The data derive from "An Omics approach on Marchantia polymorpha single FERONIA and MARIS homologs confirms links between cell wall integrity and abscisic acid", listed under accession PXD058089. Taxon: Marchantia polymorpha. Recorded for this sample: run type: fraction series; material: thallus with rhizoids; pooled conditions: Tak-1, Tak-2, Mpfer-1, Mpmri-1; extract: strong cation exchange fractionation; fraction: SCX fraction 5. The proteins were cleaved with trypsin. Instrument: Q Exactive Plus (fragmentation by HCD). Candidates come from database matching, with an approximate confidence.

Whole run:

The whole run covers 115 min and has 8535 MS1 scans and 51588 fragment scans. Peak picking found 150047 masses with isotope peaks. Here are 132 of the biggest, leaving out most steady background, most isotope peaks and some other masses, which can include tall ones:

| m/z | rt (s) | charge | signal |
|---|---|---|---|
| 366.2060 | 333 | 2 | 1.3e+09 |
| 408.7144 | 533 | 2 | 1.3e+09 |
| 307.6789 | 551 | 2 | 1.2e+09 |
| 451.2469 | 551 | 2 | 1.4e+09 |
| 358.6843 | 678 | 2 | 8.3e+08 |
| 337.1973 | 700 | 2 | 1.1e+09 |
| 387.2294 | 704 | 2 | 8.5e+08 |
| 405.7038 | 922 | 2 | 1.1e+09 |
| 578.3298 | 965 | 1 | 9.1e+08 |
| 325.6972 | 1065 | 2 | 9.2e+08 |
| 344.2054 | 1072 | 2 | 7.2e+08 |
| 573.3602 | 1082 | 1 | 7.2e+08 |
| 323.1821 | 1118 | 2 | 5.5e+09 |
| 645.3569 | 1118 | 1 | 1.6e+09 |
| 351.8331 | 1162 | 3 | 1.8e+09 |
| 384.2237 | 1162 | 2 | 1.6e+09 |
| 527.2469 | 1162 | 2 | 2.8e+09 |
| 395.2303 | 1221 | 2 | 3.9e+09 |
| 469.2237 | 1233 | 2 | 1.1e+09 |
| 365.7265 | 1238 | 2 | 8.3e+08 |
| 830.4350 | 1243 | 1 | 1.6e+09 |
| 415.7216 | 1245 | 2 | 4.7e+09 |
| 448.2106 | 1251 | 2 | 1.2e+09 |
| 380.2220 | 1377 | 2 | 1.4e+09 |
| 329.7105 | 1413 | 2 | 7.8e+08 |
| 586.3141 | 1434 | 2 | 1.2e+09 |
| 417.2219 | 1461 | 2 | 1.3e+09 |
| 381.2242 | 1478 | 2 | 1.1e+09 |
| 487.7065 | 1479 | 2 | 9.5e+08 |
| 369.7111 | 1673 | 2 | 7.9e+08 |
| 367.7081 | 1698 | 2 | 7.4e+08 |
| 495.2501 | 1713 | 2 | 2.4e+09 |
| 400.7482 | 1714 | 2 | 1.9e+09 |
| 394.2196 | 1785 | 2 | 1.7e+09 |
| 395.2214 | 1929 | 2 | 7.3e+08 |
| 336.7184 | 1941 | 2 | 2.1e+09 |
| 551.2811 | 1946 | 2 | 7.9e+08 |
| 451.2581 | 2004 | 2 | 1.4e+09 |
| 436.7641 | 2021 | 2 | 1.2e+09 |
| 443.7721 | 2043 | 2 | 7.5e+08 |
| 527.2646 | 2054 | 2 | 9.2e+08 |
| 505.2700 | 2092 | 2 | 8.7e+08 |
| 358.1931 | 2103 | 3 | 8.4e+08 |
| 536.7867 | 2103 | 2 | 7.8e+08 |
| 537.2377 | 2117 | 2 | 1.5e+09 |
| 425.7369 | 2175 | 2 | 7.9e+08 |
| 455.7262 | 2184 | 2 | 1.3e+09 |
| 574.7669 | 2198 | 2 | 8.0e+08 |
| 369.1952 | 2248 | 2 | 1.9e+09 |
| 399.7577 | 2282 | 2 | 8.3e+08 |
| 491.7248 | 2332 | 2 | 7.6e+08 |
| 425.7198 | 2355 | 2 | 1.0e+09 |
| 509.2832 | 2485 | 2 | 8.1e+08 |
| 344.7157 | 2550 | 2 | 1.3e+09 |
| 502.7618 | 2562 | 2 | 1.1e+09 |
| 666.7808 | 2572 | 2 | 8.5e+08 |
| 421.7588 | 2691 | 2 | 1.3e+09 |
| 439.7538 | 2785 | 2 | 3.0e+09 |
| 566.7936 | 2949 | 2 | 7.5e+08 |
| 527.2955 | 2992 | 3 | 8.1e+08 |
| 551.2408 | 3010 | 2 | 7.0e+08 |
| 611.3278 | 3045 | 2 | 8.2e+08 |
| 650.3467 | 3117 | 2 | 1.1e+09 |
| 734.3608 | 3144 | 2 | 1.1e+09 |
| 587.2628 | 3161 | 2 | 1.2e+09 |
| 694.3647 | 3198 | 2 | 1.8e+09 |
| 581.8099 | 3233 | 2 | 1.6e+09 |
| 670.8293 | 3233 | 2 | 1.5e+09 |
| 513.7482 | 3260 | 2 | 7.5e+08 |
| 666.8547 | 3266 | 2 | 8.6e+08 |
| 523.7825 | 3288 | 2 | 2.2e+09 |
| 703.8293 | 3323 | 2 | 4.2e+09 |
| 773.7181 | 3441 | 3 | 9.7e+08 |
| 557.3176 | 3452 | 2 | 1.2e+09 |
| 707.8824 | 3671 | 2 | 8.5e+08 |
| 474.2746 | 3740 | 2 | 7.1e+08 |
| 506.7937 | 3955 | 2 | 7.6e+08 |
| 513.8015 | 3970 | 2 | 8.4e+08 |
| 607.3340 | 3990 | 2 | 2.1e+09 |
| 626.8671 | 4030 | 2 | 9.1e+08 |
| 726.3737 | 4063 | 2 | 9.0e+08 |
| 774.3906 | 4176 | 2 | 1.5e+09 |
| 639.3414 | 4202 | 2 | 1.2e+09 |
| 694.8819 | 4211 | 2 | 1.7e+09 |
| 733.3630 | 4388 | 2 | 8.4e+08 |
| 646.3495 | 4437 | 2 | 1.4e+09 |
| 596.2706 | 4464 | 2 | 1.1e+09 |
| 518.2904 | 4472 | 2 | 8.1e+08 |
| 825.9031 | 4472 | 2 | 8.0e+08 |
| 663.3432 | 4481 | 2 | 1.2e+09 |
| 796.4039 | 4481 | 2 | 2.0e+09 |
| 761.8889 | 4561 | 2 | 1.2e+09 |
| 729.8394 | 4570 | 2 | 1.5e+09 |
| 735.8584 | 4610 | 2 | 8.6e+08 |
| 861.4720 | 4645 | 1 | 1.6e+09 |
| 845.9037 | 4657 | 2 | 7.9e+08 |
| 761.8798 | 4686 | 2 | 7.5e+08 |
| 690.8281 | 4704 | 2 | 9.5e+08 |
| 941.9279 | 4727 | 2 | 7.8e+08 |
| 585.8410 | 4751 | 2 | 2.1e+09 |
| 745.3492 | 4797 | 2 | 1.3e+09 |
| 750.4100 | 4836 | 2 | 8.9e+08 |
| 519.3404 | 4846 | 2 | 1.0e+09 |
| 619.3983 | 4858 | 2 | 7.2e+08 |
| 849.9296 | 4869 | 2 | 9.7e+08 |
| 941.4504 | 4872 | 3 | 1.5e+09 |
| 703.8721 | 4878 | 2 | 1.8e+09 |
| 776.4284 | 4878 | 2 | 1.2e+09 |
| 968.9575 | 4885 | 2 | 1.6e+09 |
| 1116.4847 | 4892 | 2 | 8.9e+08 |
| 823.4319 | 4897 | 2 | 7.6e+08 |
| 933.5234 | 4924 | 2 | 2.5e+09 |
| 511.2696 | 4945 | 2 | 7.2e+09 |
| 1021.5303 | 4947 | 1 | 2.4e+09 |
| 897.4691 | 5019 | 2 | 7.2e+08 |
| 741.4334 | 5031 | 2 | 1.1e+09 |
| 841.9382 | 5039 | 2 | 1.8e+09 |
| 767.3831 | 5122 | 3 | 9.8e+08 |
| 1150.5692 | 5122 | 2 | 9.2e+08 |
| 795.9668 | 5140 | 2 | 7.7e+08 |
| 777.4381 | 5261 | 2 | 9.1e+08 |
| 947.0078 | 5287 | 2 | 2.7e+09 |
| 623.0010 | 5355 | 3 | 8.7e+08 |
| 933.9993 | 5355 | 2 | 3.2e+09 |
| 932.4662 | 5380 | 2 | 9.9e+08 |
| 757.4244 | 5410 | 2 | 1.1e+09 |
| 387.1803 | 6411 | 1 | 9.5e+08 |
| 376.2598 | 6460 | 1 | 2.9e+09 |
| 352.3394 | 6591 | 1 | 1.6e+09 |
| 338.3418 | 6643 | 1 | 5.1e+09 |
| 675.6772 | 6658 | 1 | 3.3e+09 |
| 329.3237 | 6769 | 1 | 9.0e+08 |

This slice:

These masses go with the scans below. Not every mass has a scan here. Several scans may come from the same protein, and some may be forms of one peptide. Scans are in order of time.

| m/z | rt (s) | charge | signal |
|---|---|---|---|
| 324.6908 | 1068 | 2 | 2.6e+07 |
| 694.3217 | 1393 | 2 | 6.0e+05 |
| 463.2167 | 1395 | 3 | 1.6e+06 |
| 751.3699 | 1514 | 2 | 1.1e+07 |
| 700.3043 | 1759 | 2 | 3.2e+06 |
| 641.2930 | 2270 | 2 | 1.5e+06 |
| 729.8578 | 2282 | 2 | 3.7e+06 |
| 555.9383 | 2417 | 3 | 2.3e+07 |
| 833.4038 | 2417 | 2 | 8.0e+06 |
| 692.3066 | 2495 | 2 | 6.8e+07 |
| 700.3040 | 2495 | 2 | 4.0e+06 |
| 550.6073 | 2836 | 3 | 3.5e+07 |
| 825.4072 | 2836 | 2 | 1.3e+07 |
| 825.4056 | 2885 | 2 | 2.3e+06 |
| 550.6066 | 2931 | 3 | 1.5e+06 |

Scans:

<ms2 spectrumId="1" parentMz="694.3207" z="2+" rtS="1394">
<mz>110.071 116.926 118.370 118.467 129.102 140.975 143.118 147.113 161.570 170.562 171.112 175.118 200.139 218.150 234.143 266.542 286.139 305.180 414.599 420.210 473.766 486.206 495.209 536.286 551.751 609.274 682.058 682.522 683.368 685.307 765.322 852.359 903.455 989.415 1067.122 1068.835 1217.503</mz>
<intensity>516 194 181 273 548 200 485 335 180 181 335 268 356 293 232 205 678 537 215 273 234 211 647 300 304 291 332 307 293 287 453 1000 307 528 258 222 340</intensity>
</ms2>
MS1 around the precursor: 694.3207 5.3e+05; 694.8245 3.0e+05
ID: AVDLHSTEDDSAK
Confidence in the match: 0.99
Labelled peaks:
| m/z | ion |
|---|---|
| 852.359 | y8 |
| 286.139 | b3 |
| 495.209 | y9++ |
| 129.102 | y1-H2O |
| 305.180 | y3 |
| 989.415 | y9 |
| 110.071 | Imm-H |
| 143.118 | a2 |
| 765.322 | y7 |
| 200.139 | y2-H2O |
| 147.113 | y1 |
| 171.112 | b2 |
| 551.751 | y10++ |
| 536.286 | b5 |
| 218.150 | y2 |
| 609.274 | y11++ |
| 685.307 | p-H2O++ |
| 420.210 | y4 |
| 486.206 | y9-H2O++ |

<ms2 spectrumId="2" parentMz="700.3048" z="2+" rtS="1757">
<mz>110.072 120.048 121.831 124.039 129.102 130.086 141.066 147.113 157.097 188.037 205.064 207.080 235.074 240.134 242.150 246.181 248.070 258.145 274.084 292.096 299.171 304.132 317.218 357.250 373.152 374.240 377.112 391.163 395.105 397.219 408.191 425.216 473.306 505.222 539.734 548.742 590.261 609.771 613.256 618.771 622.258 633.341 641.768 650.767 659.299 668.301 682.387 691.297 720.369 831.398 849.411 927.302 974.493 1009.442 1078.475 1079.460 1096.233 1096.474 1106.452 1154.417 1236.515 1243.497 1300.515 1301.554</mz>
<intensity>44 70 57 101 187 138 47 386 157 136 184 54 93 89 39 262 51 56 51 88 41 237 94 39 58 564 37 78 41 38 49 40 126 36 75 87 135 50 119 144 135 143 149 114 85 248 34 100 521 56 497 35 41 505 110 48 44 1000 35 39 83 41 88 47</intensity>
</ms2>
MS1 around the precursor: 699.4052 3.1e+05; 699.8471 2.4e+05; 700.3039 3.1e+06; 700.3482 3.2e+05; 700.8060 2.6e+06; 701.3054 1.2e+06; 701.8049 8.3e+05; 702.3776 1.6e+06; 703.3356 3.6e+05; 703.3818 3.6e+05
ID: VGM(+15.99)SC(+57.02)ESC(+57.02)VGAVK
Confidence in the match: 0.99
Labelled peaks:
| m/z | ion |
|---|---|
| 1096.474 | y10 |
| 374.240 | y4 |
| 720.369 | y7 |
| 1009.442 | y9 |
| 849.411 | y8 |
| 147.113 | y1 |
| 246.181 | y2 |
| 668.301 | p-CH4SO++ |
| 304.132 | b3 |
| 129.102 | a2 |
| 205.064 | internal-GM(+15.99) |
| 157.097 | b2 |
| 641.768 | y12-H2O++ |
| 618.771 | y12-CH4SO++ |
| 633.341 | y6 |
| 130.086 | y1-NH3 |
| 590.261 | y11-CH4SO++ |
| 622.258 | y11++ |
| 473.306 | y5 |
| 613.256 | y11-H2O++ |
| 650.767 | y12++ |
| 691.297 | p-H2O++ |
| 317.218 | y3 |
| 235.074 | internal-M(+15.99)S |
| 240.134 | b3-CH4SO |
| 292.096 | internal-GM(+15.99)S |
| 548.742 | y10++ |
| 391.163 | b4 |
| 539.734 | y10-H2O++ |
| 373.152 | b4-H2O |
| 831.398 | y8-H2O |
| 207.080 | internal-M(+15.99)S-CO |
| 274.084 | internal-GM(+15.99)S-H2O |
| 248.070 | internal-SC(+57.02) |
| 395.105 | internal-M(+15.99)SC(+57.02) |
| 1243.497 | y11 |
| 1154.417 | b11 |
| 377.112 | internal-SC(+57.02)E |
| 505.222 | y9++ |
| 927.302 | b8 |

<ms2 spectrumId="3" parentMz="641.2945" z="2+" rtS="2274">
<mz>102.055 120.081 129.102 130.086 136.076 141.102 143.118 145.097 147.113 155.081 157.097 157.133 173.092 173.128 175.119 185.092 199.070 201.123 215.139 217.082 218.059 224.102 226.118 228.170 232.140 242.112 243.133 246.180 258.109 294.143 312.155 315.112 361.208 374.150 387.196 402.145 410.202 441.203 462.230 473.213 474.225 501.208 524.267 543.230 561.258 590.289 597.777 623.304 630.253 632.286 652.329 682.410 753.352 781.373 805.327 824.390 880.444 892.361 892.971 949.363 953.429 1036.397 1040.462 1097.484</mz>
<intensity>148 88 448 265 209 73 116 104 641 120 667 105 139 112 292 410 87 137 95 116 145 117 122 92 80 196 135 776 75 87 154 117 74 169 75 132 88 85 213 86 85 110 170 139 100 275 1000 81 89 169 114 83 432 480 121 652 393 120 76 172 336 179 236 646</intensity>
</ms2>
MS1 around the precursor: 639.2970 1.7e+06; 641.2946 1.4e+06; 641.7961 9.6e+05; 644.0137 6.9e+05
ID: SPGC(+57.02)VEQYDVK
Confidence in the match: 0.99
Labelled peaks:
| m/z | ion |
|---|---|
| 597.777 | y10++ |
| 246.180 | y2 |
| 157.097 | a2 |
| 1097.484 | y9 |
| 147.113 | y1 |
| 781.373 | y6 |
| 129.102 | y1-H2O |
| 185.092 | b2 |
| 880.444 | y7 |
| 130.086 | y1-NH3 |
| 1040.462 | y8 |
| 136.076 | Imm-Y |
| 242.112 | b3 |
| 1036.397 | b9 |
| 524.267 | y4 |
| 374.150 | a4 |
| 632.286 | p-H2O++ |
| 102.055 | Imm-E |
| 218.059 | internal-GC(+57.02) |
| 402.145 | b4 |
| 155.081 | internal-PG |
| 315.112 | internal-PGC(+57.02) |
| 224.102 | b3-H2O |
| 652.329 | y5 |
| 501.208 | b5 |
| 228.170 | y2-H2O |
| 630.253 | b6 |
| 473.213 | a5 |
| 258.109 | internal-EQ |
| 361.208 | y3 |

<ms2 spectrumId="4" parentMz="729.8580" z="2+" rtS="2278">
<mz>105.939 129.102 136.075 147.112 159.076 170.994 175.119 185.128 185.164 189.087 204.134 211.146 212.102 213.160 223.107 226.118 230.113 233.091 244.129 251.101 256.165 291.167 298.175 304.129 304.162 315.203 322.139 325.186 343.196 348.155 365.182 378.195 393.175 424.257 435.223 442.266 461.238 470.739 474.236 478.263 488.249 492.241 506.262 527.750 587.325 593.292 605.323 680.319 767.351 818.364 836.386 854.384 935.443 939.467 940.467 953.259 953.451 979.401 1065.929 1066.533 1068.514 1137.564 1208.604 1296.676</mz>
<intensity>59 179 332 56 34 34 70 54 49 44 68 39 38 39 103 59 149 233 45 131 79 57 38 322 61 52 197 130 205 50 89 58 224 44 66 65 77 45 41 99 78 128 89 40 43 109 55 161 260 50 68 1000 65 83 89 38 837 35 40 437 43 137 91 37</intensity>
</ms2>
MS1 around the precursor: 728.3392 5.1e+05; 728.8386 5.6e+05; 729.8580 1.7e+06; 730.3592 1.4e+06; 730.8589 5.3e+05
ID: YSAALVSSSTGGSSGK
Confidence in the match: 0.99
Labelled peaks:
| m/z | ion |
|---|---|
| 854.384 | y10 |
| 953.451 | y11 |
| 1066.533 | y12 |
| 136.075 | Imm-Y |
| 304.129 | b3-H2O |
| 767.351 | y9 |
| 233.091 | b2-H2O |
| 393.175 | b4 |
| 343.196 | internal-SAAL |
| 322.139 | b3 |
| 129.102 | y1-H2O |
| 680.319 | y8 |
| 230.113 | internal-SAA |
| 1137.564 | y13 |
| 251.101 | b2 |
| 492.241 | y6 |
| 593.292 | y7 |
| 223.107 | a2 |
| 478.263 | a5 |
| 1208.604 | y14 |
| 506.262 | b5 |
| 365.182 | a4 |
| 256.165 | internal-AAL |
| 488.249 | b5-H2O |
| 204.134 | y2 |
| 435.223 | y5 |
| 935.443 | y11-H2O |
| 378.195 | y4 |
| 291.167 | y3 |
| 147.112 | y1 |
| 605.323 | b6 |
| 185.128 | internal-AL |
| 185.164 | internal-LV-CO |
| 189.087 | internal-ST |
| 587.325 | b6-H2O |
| 474.236 | y6-H2O |
| 213.160 | internal-LV |
| 212.102 | internal-SAA-H2O |
| 159.076 | internal-SA |

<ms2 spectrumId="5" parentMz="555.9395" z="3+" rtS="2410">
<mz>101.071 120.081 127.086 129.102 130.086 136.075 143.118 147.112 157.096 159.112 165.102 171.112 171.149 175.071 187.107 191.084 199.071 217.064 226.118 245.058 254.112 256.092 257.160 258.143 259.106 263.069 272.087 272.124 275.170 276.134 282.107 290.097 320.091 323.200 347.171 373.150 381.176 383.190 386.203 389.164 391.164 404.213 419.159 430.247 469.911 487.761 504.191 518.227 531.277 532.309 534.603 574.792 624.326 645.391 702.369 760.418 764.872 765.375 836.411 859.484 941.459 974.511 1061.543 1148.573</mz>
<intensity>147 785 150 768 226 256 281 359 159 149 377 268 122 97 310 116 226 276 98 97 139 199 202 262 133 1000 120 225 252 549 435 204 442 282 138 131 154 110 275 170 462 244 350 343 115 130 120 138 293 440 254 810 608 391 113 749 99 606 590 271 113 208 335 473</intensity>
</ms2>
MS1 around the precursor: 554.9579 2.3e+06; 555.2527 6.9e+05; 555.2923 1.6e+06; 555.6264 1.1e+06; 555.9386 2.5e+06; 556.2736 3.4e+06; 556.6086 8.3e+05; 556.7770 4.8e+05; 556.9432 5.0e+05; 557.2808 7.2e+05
ID: M(+15.99)DGVVSSDVDIKEQK
Confidence in the match: 0.99
Labelled peaks:
| m/z | ion |
|---|---|
| 263.069 | b2 |
| 574.792 | y10++ |
| 129.102 | y1-H2O |
| 760.418 | y6 |
| 624.326 | y11++ |
| 1148.573 | y10 |
| 391.164 | a4 |
| 320.091 | b3 |
| 532.309 | y4 |
| 645.391 | y5 |
| 147.112 | y1 |
| 419.159 | b4 |
| 430.247 | y7++ |
| 1061.543 | y9 |
| 187.107 | internal-VS |
| 531.277 | y9++ |
| 323.200 | y5++ |
| 386.203 | y3-H2O |
| 859.484 | y7 |
| 258.143 | y2-NH3 |
| 534.603 | p-CH4SO+++ |
| 275.170 | y2 |
| 404.213 | y3 |
| 199.071 | b2-CH4SO |
| 130.086 | y1-NH3 |
| 272.124 | internal-DGV |
| 974.511 | y8 |
| 290.097 | internal-SSD |
| 257.160 | y2-H2O |
| 256.092 | b3-CH4SO |
| 389.164 | internal-VSSD |
| 157.096 | internal-GV |
| 159.112 | internal-VS-CO |
| 101.071 | Imm-Q |
| 518.227 | b5 |
| 487.761 | y8++ |
| 272.087 | internal-SSD-H2O |
| 702.369 | y13++ |
| 245.058 | b2-H2O |
| 175.071 | internal-SS |

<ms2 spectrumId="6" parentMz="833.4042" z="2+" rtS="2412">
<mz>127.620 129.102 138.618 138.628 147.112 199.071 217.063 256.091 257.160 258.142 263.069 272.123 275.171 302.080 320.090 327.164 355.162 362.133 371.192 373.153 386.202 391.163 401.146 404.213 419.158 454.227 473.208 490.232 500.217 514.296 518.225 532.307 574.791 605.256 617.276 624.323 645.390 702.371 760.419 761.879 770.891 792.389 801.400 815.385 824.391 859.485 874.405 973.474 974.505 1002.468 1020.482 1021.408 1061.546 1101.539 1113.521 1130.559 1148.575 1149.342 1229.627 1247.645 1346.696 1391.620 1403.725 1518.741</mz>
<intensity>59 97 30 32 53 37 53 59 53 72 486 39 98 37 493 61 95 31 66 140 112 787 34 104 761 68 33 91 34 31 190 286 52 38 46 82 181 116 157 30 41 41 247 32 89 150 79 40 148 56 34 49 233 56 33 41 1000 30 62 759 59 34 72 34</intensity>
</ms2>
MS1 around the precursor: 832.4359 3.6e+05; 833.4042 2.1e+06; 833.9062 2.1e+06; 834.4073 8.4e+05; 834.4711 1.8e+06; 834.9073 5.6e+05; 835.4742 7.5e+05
The same neutral mass as scan 5, at another charge and at about the same time. Shared peaks include scan 5's y6, y7, y8, y9, y10, y10++, y11++ and y13++.
ID: M(+15.99)DGVVSSDVDIKEQK
Confidence in the match: 0.99
Labelled peaks:
| m/z | ion |
|---|---|
| 1148.575 | y10 |
| 391.163 | a4 |
| 419.158 | b4 |
| 1247.645 | y11 |
| 320.090 | b3 |
| 263.069 | b2 |
| 532.307 | y4 |
| 801.400 | p-CH4SO++ |
| 1061.546 | y9 |
| 518.225 | b5 |
| 645.390 | y5 |
| 760.419 | y6 |
| 859.485 | y7 |
| 974.505 | y8 |
| 702.371 | y13++ |
| 386.202 | y3-H2O |
| 404.213 | y3 |
| 275.171 | y2 |
| 129.102 | y1-H2O |
| 355.162 | b4-CH4SO |
| 490.232 | a5 |
| 824.391 | p-H2O++ |
| 624.323 | y11++ |
| 258.142 | y2-NH3 |
| 1403.725 | y13 |
| 454.227 | b5-CH4SO |
| 371.192 | internal-DGVV |
| 1229.627 | y11-H2O |
| 1346.696 | y12 |
| 256.091 | b3-CH4SO |
| 257.160 | y2-H2O |
| 147.112 | y1 |
| 574.791 | y10++ |
| 1021.408 | b10 |
| 1130.559 | y10-H2O |
| 272.123 | internal-DGV |
| 605.256 | b6 |
| 199.071 | b2-CH4SO |
| 302.080 | b3-H2O |
| 401.146 | b4-H2O |
| 1391.620 | b13 |
| 500.217 | b5-H2O |
| 1518.741 | y14 |
| 514.296 | y4-H2O |

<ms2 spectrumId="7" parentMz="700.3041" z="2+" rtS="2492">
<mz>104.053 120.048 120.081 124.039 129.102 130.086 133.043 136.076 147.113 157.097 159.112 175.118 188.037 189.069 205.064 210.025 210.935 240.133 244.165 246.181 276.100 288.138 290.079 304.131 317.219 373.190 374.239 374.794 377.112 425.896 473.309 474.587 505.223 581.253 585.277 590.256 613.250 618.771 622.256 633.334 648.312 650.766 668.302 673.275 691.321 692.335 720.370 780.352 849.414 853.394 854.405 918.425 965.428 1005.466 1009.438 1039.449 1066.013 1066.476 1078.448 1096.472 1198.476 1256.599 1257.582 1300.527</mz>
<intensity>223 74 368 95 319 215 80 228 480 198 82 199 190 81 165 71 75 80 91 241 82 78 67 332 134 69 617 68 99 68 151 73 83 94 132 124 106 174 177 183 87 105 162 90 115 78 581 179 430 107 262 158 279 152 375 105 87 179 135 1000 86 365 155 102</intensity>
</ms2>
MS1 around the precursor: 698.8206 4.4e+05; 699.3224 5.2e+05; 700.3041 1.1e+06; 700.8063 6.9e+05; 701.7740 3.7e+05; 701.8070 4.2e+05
Same precursor as scan 2, but 12 min later. Recurring here: that scan's y6, y7, y8, y9, y9++, y10, y11++ and y12++.
ID: VGM(+15.99)SC(+57.02)ESC(+57.02)VGAVK
Confidence in the match: 0.99
Labelled peaks:
| m/z | ion |
|---|---|
| 1096.472 | y10 |
| 374.239 | y4 |
| 720.370 | y7 |
| 147.113 | y1 |
| 849.414 | y8 |
| 1009.438 | y9 |
| 304.131 | b3 |
| 129.102 | a2 |
| 246.181 | y2 |
| 104.053 | Imm-M |
| 130.086 | y1-NH3 |
| 157.097 | b2 |
| 633.334 | y6 |
| 622.256 | y11++ |
| 618.771 | y12-CH4SO++ |
| 205.064 | internal-GM(+15.99) |
| 668.302 | p-CH4SO++ |
| 473.309 | y5 |
| 1078.448 | y10-H2O |
| 317.219 | y3 |
| 590.256 | y11-CH4SO++ |
| 613.250 | y11-H2O++ |
| 650.766 | y12++ |
| 1300.527 | y12 |
| 377.112 | internal-SC(+57.02)E |
| 505.223 | y9++ |
| 133.043 | Imm-C(cam) |
| 240.133 | b3-CH4SO |
| 290.079 | internal-C(+57.02)E |

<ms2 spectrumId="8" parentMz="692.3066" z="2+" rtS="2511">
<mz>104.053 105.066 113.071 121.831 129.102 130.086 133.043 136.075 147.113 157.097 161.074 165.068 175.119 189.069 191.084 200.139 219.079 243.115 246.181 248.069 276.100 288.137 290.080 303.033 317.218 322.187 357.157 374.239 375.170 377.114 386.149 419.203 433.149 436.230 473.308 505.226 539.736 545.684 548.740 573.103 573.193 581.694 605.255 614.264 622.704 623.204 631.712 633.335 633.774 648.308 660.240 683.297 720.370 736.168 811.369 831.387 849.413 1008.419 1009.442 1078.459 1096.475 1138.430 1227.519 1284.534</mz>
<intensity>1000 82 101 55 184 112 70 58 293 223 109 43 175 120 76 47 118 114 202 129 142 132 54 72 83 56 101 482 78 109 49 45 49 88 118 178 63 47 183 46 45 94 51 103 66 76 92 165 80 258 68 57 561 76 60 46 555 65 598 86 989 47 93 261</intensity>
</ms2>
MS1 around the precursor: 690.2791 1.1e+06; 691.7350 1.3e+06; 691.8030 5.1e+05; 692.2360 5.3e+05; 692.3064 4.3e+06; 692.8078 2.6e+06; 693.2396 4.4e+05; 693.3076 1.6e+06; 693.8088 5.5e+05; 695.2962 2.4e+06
Compared with scan 7, the neutral mass is about 15.99 Da lighter. The peaks in common include scan 7's y4, y5, y6, y7, y8, y9, y9++ and y10. Moved by the same mass, divided by the ion's charge: that scan's b3 to 288.137, y11++ to 614.264, y12 to 1284.534.
ID: VGMSC(+57.02)ESC(+57.02)VGAVK
Confidence in the match: 0.99
Labelled peaks:
| m/z | ion |
|---|---|
| 104.053 | Imm-M |
| 1096.475 | y10 |
| 1009.442 | y9 |
| 720.370 | y7 |
| 849.413 | y8 |
| 374.239 | y4 |
| 147.113 | y1 |
| 1284.534 | y12 |
| 157.097 | b2 |
| 246.181 | y2 |
| 129.102 | a2 |
| 548.740 | y10++ |
| 505.226 | y9++ |
| 633.335 | y6 |
| 276.100 | internal-GMS |
| 288.137 | b3 |
| 248.069 | internal-SC(+57.02) |
| 189.069 | internal-GM |
| 219.079 | internal-MS |
| 473.308 | y5 |
| 130.086 | y1-NH3 |
| 161.074 | internal-GM-CO |
| 377.114 | internal-SC(+57.02)E |
| 614.264 | y11++ |
| 357.157 | b4-H2O |
| 1227.519 | y11 |
| 1078.459 | y10-H2O |
| 317.218 | y3 |
| 375.170 | b4 |
| 191.084 | internal-MS-CO |
| 133.043 | Imm-C(cam) |
| 539.736 | y10-H2O++ |
| 683.297 | p-H2O++ |
| 290.080 | internal-C(+57.02)E |
| 605.255 | y11-H2O++ |
| 1138.430 | b11 |

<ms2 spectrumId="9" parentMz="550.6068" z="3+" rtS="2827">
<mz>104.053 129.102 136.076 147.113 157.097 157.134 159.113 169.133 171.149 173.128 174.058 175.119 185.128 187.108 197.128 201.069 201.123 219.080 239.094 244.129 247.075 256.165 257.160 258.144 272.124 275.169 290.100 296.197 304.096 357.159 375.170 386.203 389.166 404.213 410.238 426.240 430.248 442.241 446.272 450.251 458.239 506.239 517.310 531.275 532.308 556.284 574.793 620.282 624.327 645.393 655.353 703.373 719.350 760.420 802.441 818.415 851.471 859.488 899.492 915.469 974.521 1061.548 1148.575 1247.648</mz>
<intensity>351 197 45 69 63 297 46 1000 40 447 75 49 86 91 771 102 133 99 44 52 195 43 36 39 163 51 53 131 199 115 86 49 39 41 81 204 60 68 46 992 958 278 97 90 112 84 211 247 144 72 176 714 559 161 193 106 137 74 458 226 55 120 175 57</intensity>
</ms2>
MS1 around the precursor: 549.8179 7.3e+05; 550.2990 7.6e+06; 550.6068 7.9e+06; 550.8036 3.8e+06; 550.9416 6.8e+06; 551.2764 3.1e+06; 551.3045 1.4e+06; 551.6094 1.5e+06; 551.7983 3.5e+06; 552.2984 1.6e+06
Against scan 6, the neutral mass is about 16.00 Da lighter. Shared peaks include scan 6's y6, y7, y8, y9, y10, y10++, y11 and y11++. Moved by the same mass: that scan's b2 to 247.075, b3 to 304.096.
ID: MDGVVSSDVDIKEQK
Confidence in the match: 0.99
Labelled peaks:
| m/z | ion |
|---|---|
| 104.053 | Imm-M |
| 574.793 | y10++ |
| 304.096 | b3 |
| 129.102 | y1-H2O |
| 247.075 | b2 |
| 1148.575 | y10 |
| 760.420 | y6 |
| 624.327 | y11++ |
| 1061.548 | y9 |
| 532.308 | y4 |
| 219.080 | a2 |
| 531.275 | y9++ |
| 859.488 | y7 |
| 645.393 | y5 |
| 147.113 | y1 |
| 430.248 | y7++ |
| 1247.648 | y11 |
| 974.521 | y8 |
| 275.169 | y2 |
| 386.203 | y3-H2O |
| 404.213 | y3 |
| 258.144 | y2-NH3 |
| 257.160 | y2-H2O |

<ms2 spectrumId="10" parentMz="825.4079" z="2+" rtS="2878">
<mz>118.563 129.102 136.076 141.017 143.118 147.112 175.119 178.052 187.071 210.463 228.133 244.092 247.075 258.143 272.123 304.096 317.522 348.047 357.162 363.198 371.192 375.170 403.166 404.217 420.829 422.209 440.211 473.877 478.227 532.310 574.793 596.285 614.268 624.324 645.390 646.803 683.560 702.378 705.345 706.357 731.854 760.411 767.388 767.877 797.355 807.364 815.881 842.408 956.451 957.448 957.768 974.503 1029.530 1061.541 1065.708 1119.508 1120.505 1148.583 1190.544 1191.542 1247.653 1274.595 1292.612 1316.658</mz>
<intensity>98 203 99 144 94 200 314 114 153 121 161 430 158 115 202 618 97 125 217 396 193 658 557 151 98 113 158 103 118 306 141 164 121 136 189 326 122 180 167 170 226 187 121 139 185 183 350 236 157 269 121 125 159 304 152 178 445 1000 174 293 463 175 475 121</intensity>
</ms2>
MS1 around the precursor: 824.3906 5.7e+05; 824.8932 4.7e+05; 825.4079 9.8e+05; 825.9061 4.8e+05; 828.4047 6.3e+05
Same neutral mass as scan 9, at another charge. The peaks in common include that scan's y5, y6, y8, y9, y10, y10++, y11 and y11++.
ID: MDGVVSSDVDIKEQK
Confidence in the match: 0.99
Labelled peaks:
| m/z | ion |
|---|---|
| 1148.583 | y10 |
| 375.170 | a4 |
| 304.096 | b3 |
| 403.166 | b4 |
| 1247.653 | y11 |
| 532.310 | y4 |
| 1061.541 | y9 |
| 129.102 | y1-H2O |
| 272.123 | internal-DGV |
| 147.112 | y1 |
| 371.192 | internal-DGVV |
| 645.390 | y5 |
| 760.411 | y6 |
| 702.378 | y13++ |
| 247.075 | b2 |
| 404.217 | y3 |
| 574.793 | y10++ |
| 624.324 | y11++ |
| 974.503 | y8 |
| 258.143 | y2-NH3 |
Likely co-fragmented peptide: DAGLTAYNHNLDTSR (2+), giving y1 175.119, b2 187.071, b3 244.092, y3 363.198, y4 478.227, y7 842.408, y8 956.451

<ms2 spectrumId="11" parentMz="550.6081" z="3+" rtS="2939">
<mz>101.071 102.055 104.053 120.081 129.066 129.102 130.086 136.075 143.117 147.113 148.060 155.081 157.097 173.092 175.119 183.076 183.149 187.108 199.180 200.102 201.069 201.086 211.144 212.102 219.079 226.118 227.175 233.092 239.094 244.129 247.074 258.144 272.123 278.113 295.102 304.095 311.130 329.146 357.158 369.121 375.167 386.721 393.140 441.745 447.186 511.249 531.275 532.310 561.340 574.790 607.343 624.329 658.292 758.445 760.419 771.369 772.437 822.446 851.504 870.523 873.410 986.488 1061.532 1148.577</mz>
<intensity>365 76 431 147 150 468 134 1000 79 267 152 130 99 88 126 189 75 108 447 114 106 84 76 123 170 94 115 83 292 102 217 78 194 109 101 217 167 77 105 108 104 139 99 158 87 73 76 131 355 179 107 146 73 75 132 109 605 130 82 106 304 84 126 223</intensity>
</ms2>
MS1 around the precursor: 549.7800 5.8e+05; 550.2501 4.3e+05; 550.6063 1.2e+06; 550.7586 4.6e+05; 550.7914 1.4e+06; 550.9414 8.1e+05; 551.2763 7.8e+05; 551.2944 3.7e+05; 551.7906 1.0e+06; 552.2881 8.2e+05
The same neutral mass as scan 10, at another charge. Recurring here: that scan's b2, b3, y1, y4, y6, y10, y10++ and y11++.
ID: MDGVVSSDVDIKEQK
Confidence in the match: 0.99
Labelled peaks:
| m/z | ion |
|---|---|
| 129.102 | y1-H2O |
| 104.053 | Imm-M |
| 101.071 | Imm-Q |
| 147.113 | y1 |
| 1148.577 | y10 |
| 304.095 | b3 |
| 247.074 | b2 |
| 272.123 | internal-DGV |
| 574.790 | y10++ |
| 219.079 | a2 |
| 624.329 | y11++ |
| 130.086 | y1-NH3 |
| 760.419 | y6 |
| 532.310 | y4 |
| 258.144 | y2-NH3 |
| 531.275 | y9++ |
| 102.055 | Imm-E |

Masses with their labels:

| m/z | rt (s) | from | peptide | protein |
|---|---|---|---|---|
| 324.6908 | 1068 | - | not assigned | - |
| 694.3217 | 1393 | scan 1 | AVDLHSTEDDSAK | Hexosyltransferase (A0AAF6AVE8) |
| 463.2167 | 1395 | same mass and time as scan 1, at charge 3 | AVDLHSTEDDSAK | Hexosyltransferase (A0AAF6AVE8) |
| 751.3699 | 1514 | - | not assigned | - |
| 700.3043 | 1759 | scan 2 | VGM(+15.99)SC(+57.02)ESC(+57.02)VGAVK | HMA domain-containing protein (A0A176W978) |
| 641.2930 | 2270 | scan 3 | SPGC(+57.02)VEQYDVK | Glycoside hydrolase family 31 N-terminal domain-containing protein (A0AAF6BR72) |
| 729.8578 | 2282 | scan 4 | YSAALVSSSTGGSSGK | Glycoside hydrolase family 31 N-terminal domain-containing protein (A0AAF6BR72) |
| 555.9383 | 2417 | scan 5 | M(+15.99)DGVVSSDVDIKEQK | HMA domain-containing protein (A0A176W978) |
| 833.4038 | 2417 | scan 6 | M(+15.99)DGVVSSDVDIKEQK | HMA domain-containing protein (A0A176W978) |
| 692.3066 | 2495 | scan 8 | VGMSC(+57.02)ESC(+57.02)VGAVK | HMA domain-containing protein (A0A176W978) |
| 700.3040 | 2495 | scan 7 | VGM(+15.99)SC(+57.02)ESC(+57.02)VGAVK | HMA domain-containing protein (A0A176W978) |
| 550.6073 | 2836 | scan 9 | MDGVVSSDVDIKEQK | HMA domain-containing protein (A0A176W978) |
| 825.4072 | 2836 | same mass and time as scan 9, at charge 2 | MDGVVSSDVDIKEQK | HMA domain-containing protein (A0A176W978) |
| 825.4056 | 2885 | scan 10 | MDGVVSSDVDIKEQK | HMA domain-containing protein (A0A176W978) |
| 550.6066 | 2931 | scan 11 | MDGVVSSDVDIKEQK | HMA domain-containing protein (A0A176W978) |

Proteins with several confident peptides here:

- Scans 2, 5, 6, 7, 8, 9, 10 and 11: 2 peptides of HMA domain-containing protein (AXG93_509s1120, A0A176W978). These scans cover residues 78-90 and 96-110 of its 139 residues.
- Scans 3 and 4: 2 peptides of Glycoside hydrolase family 31 N-terminal domain-containing protein (Mp_6g12330, A0AAF6BR72). These scans cover residues 757-772 and 915-925 of its 1102 residues.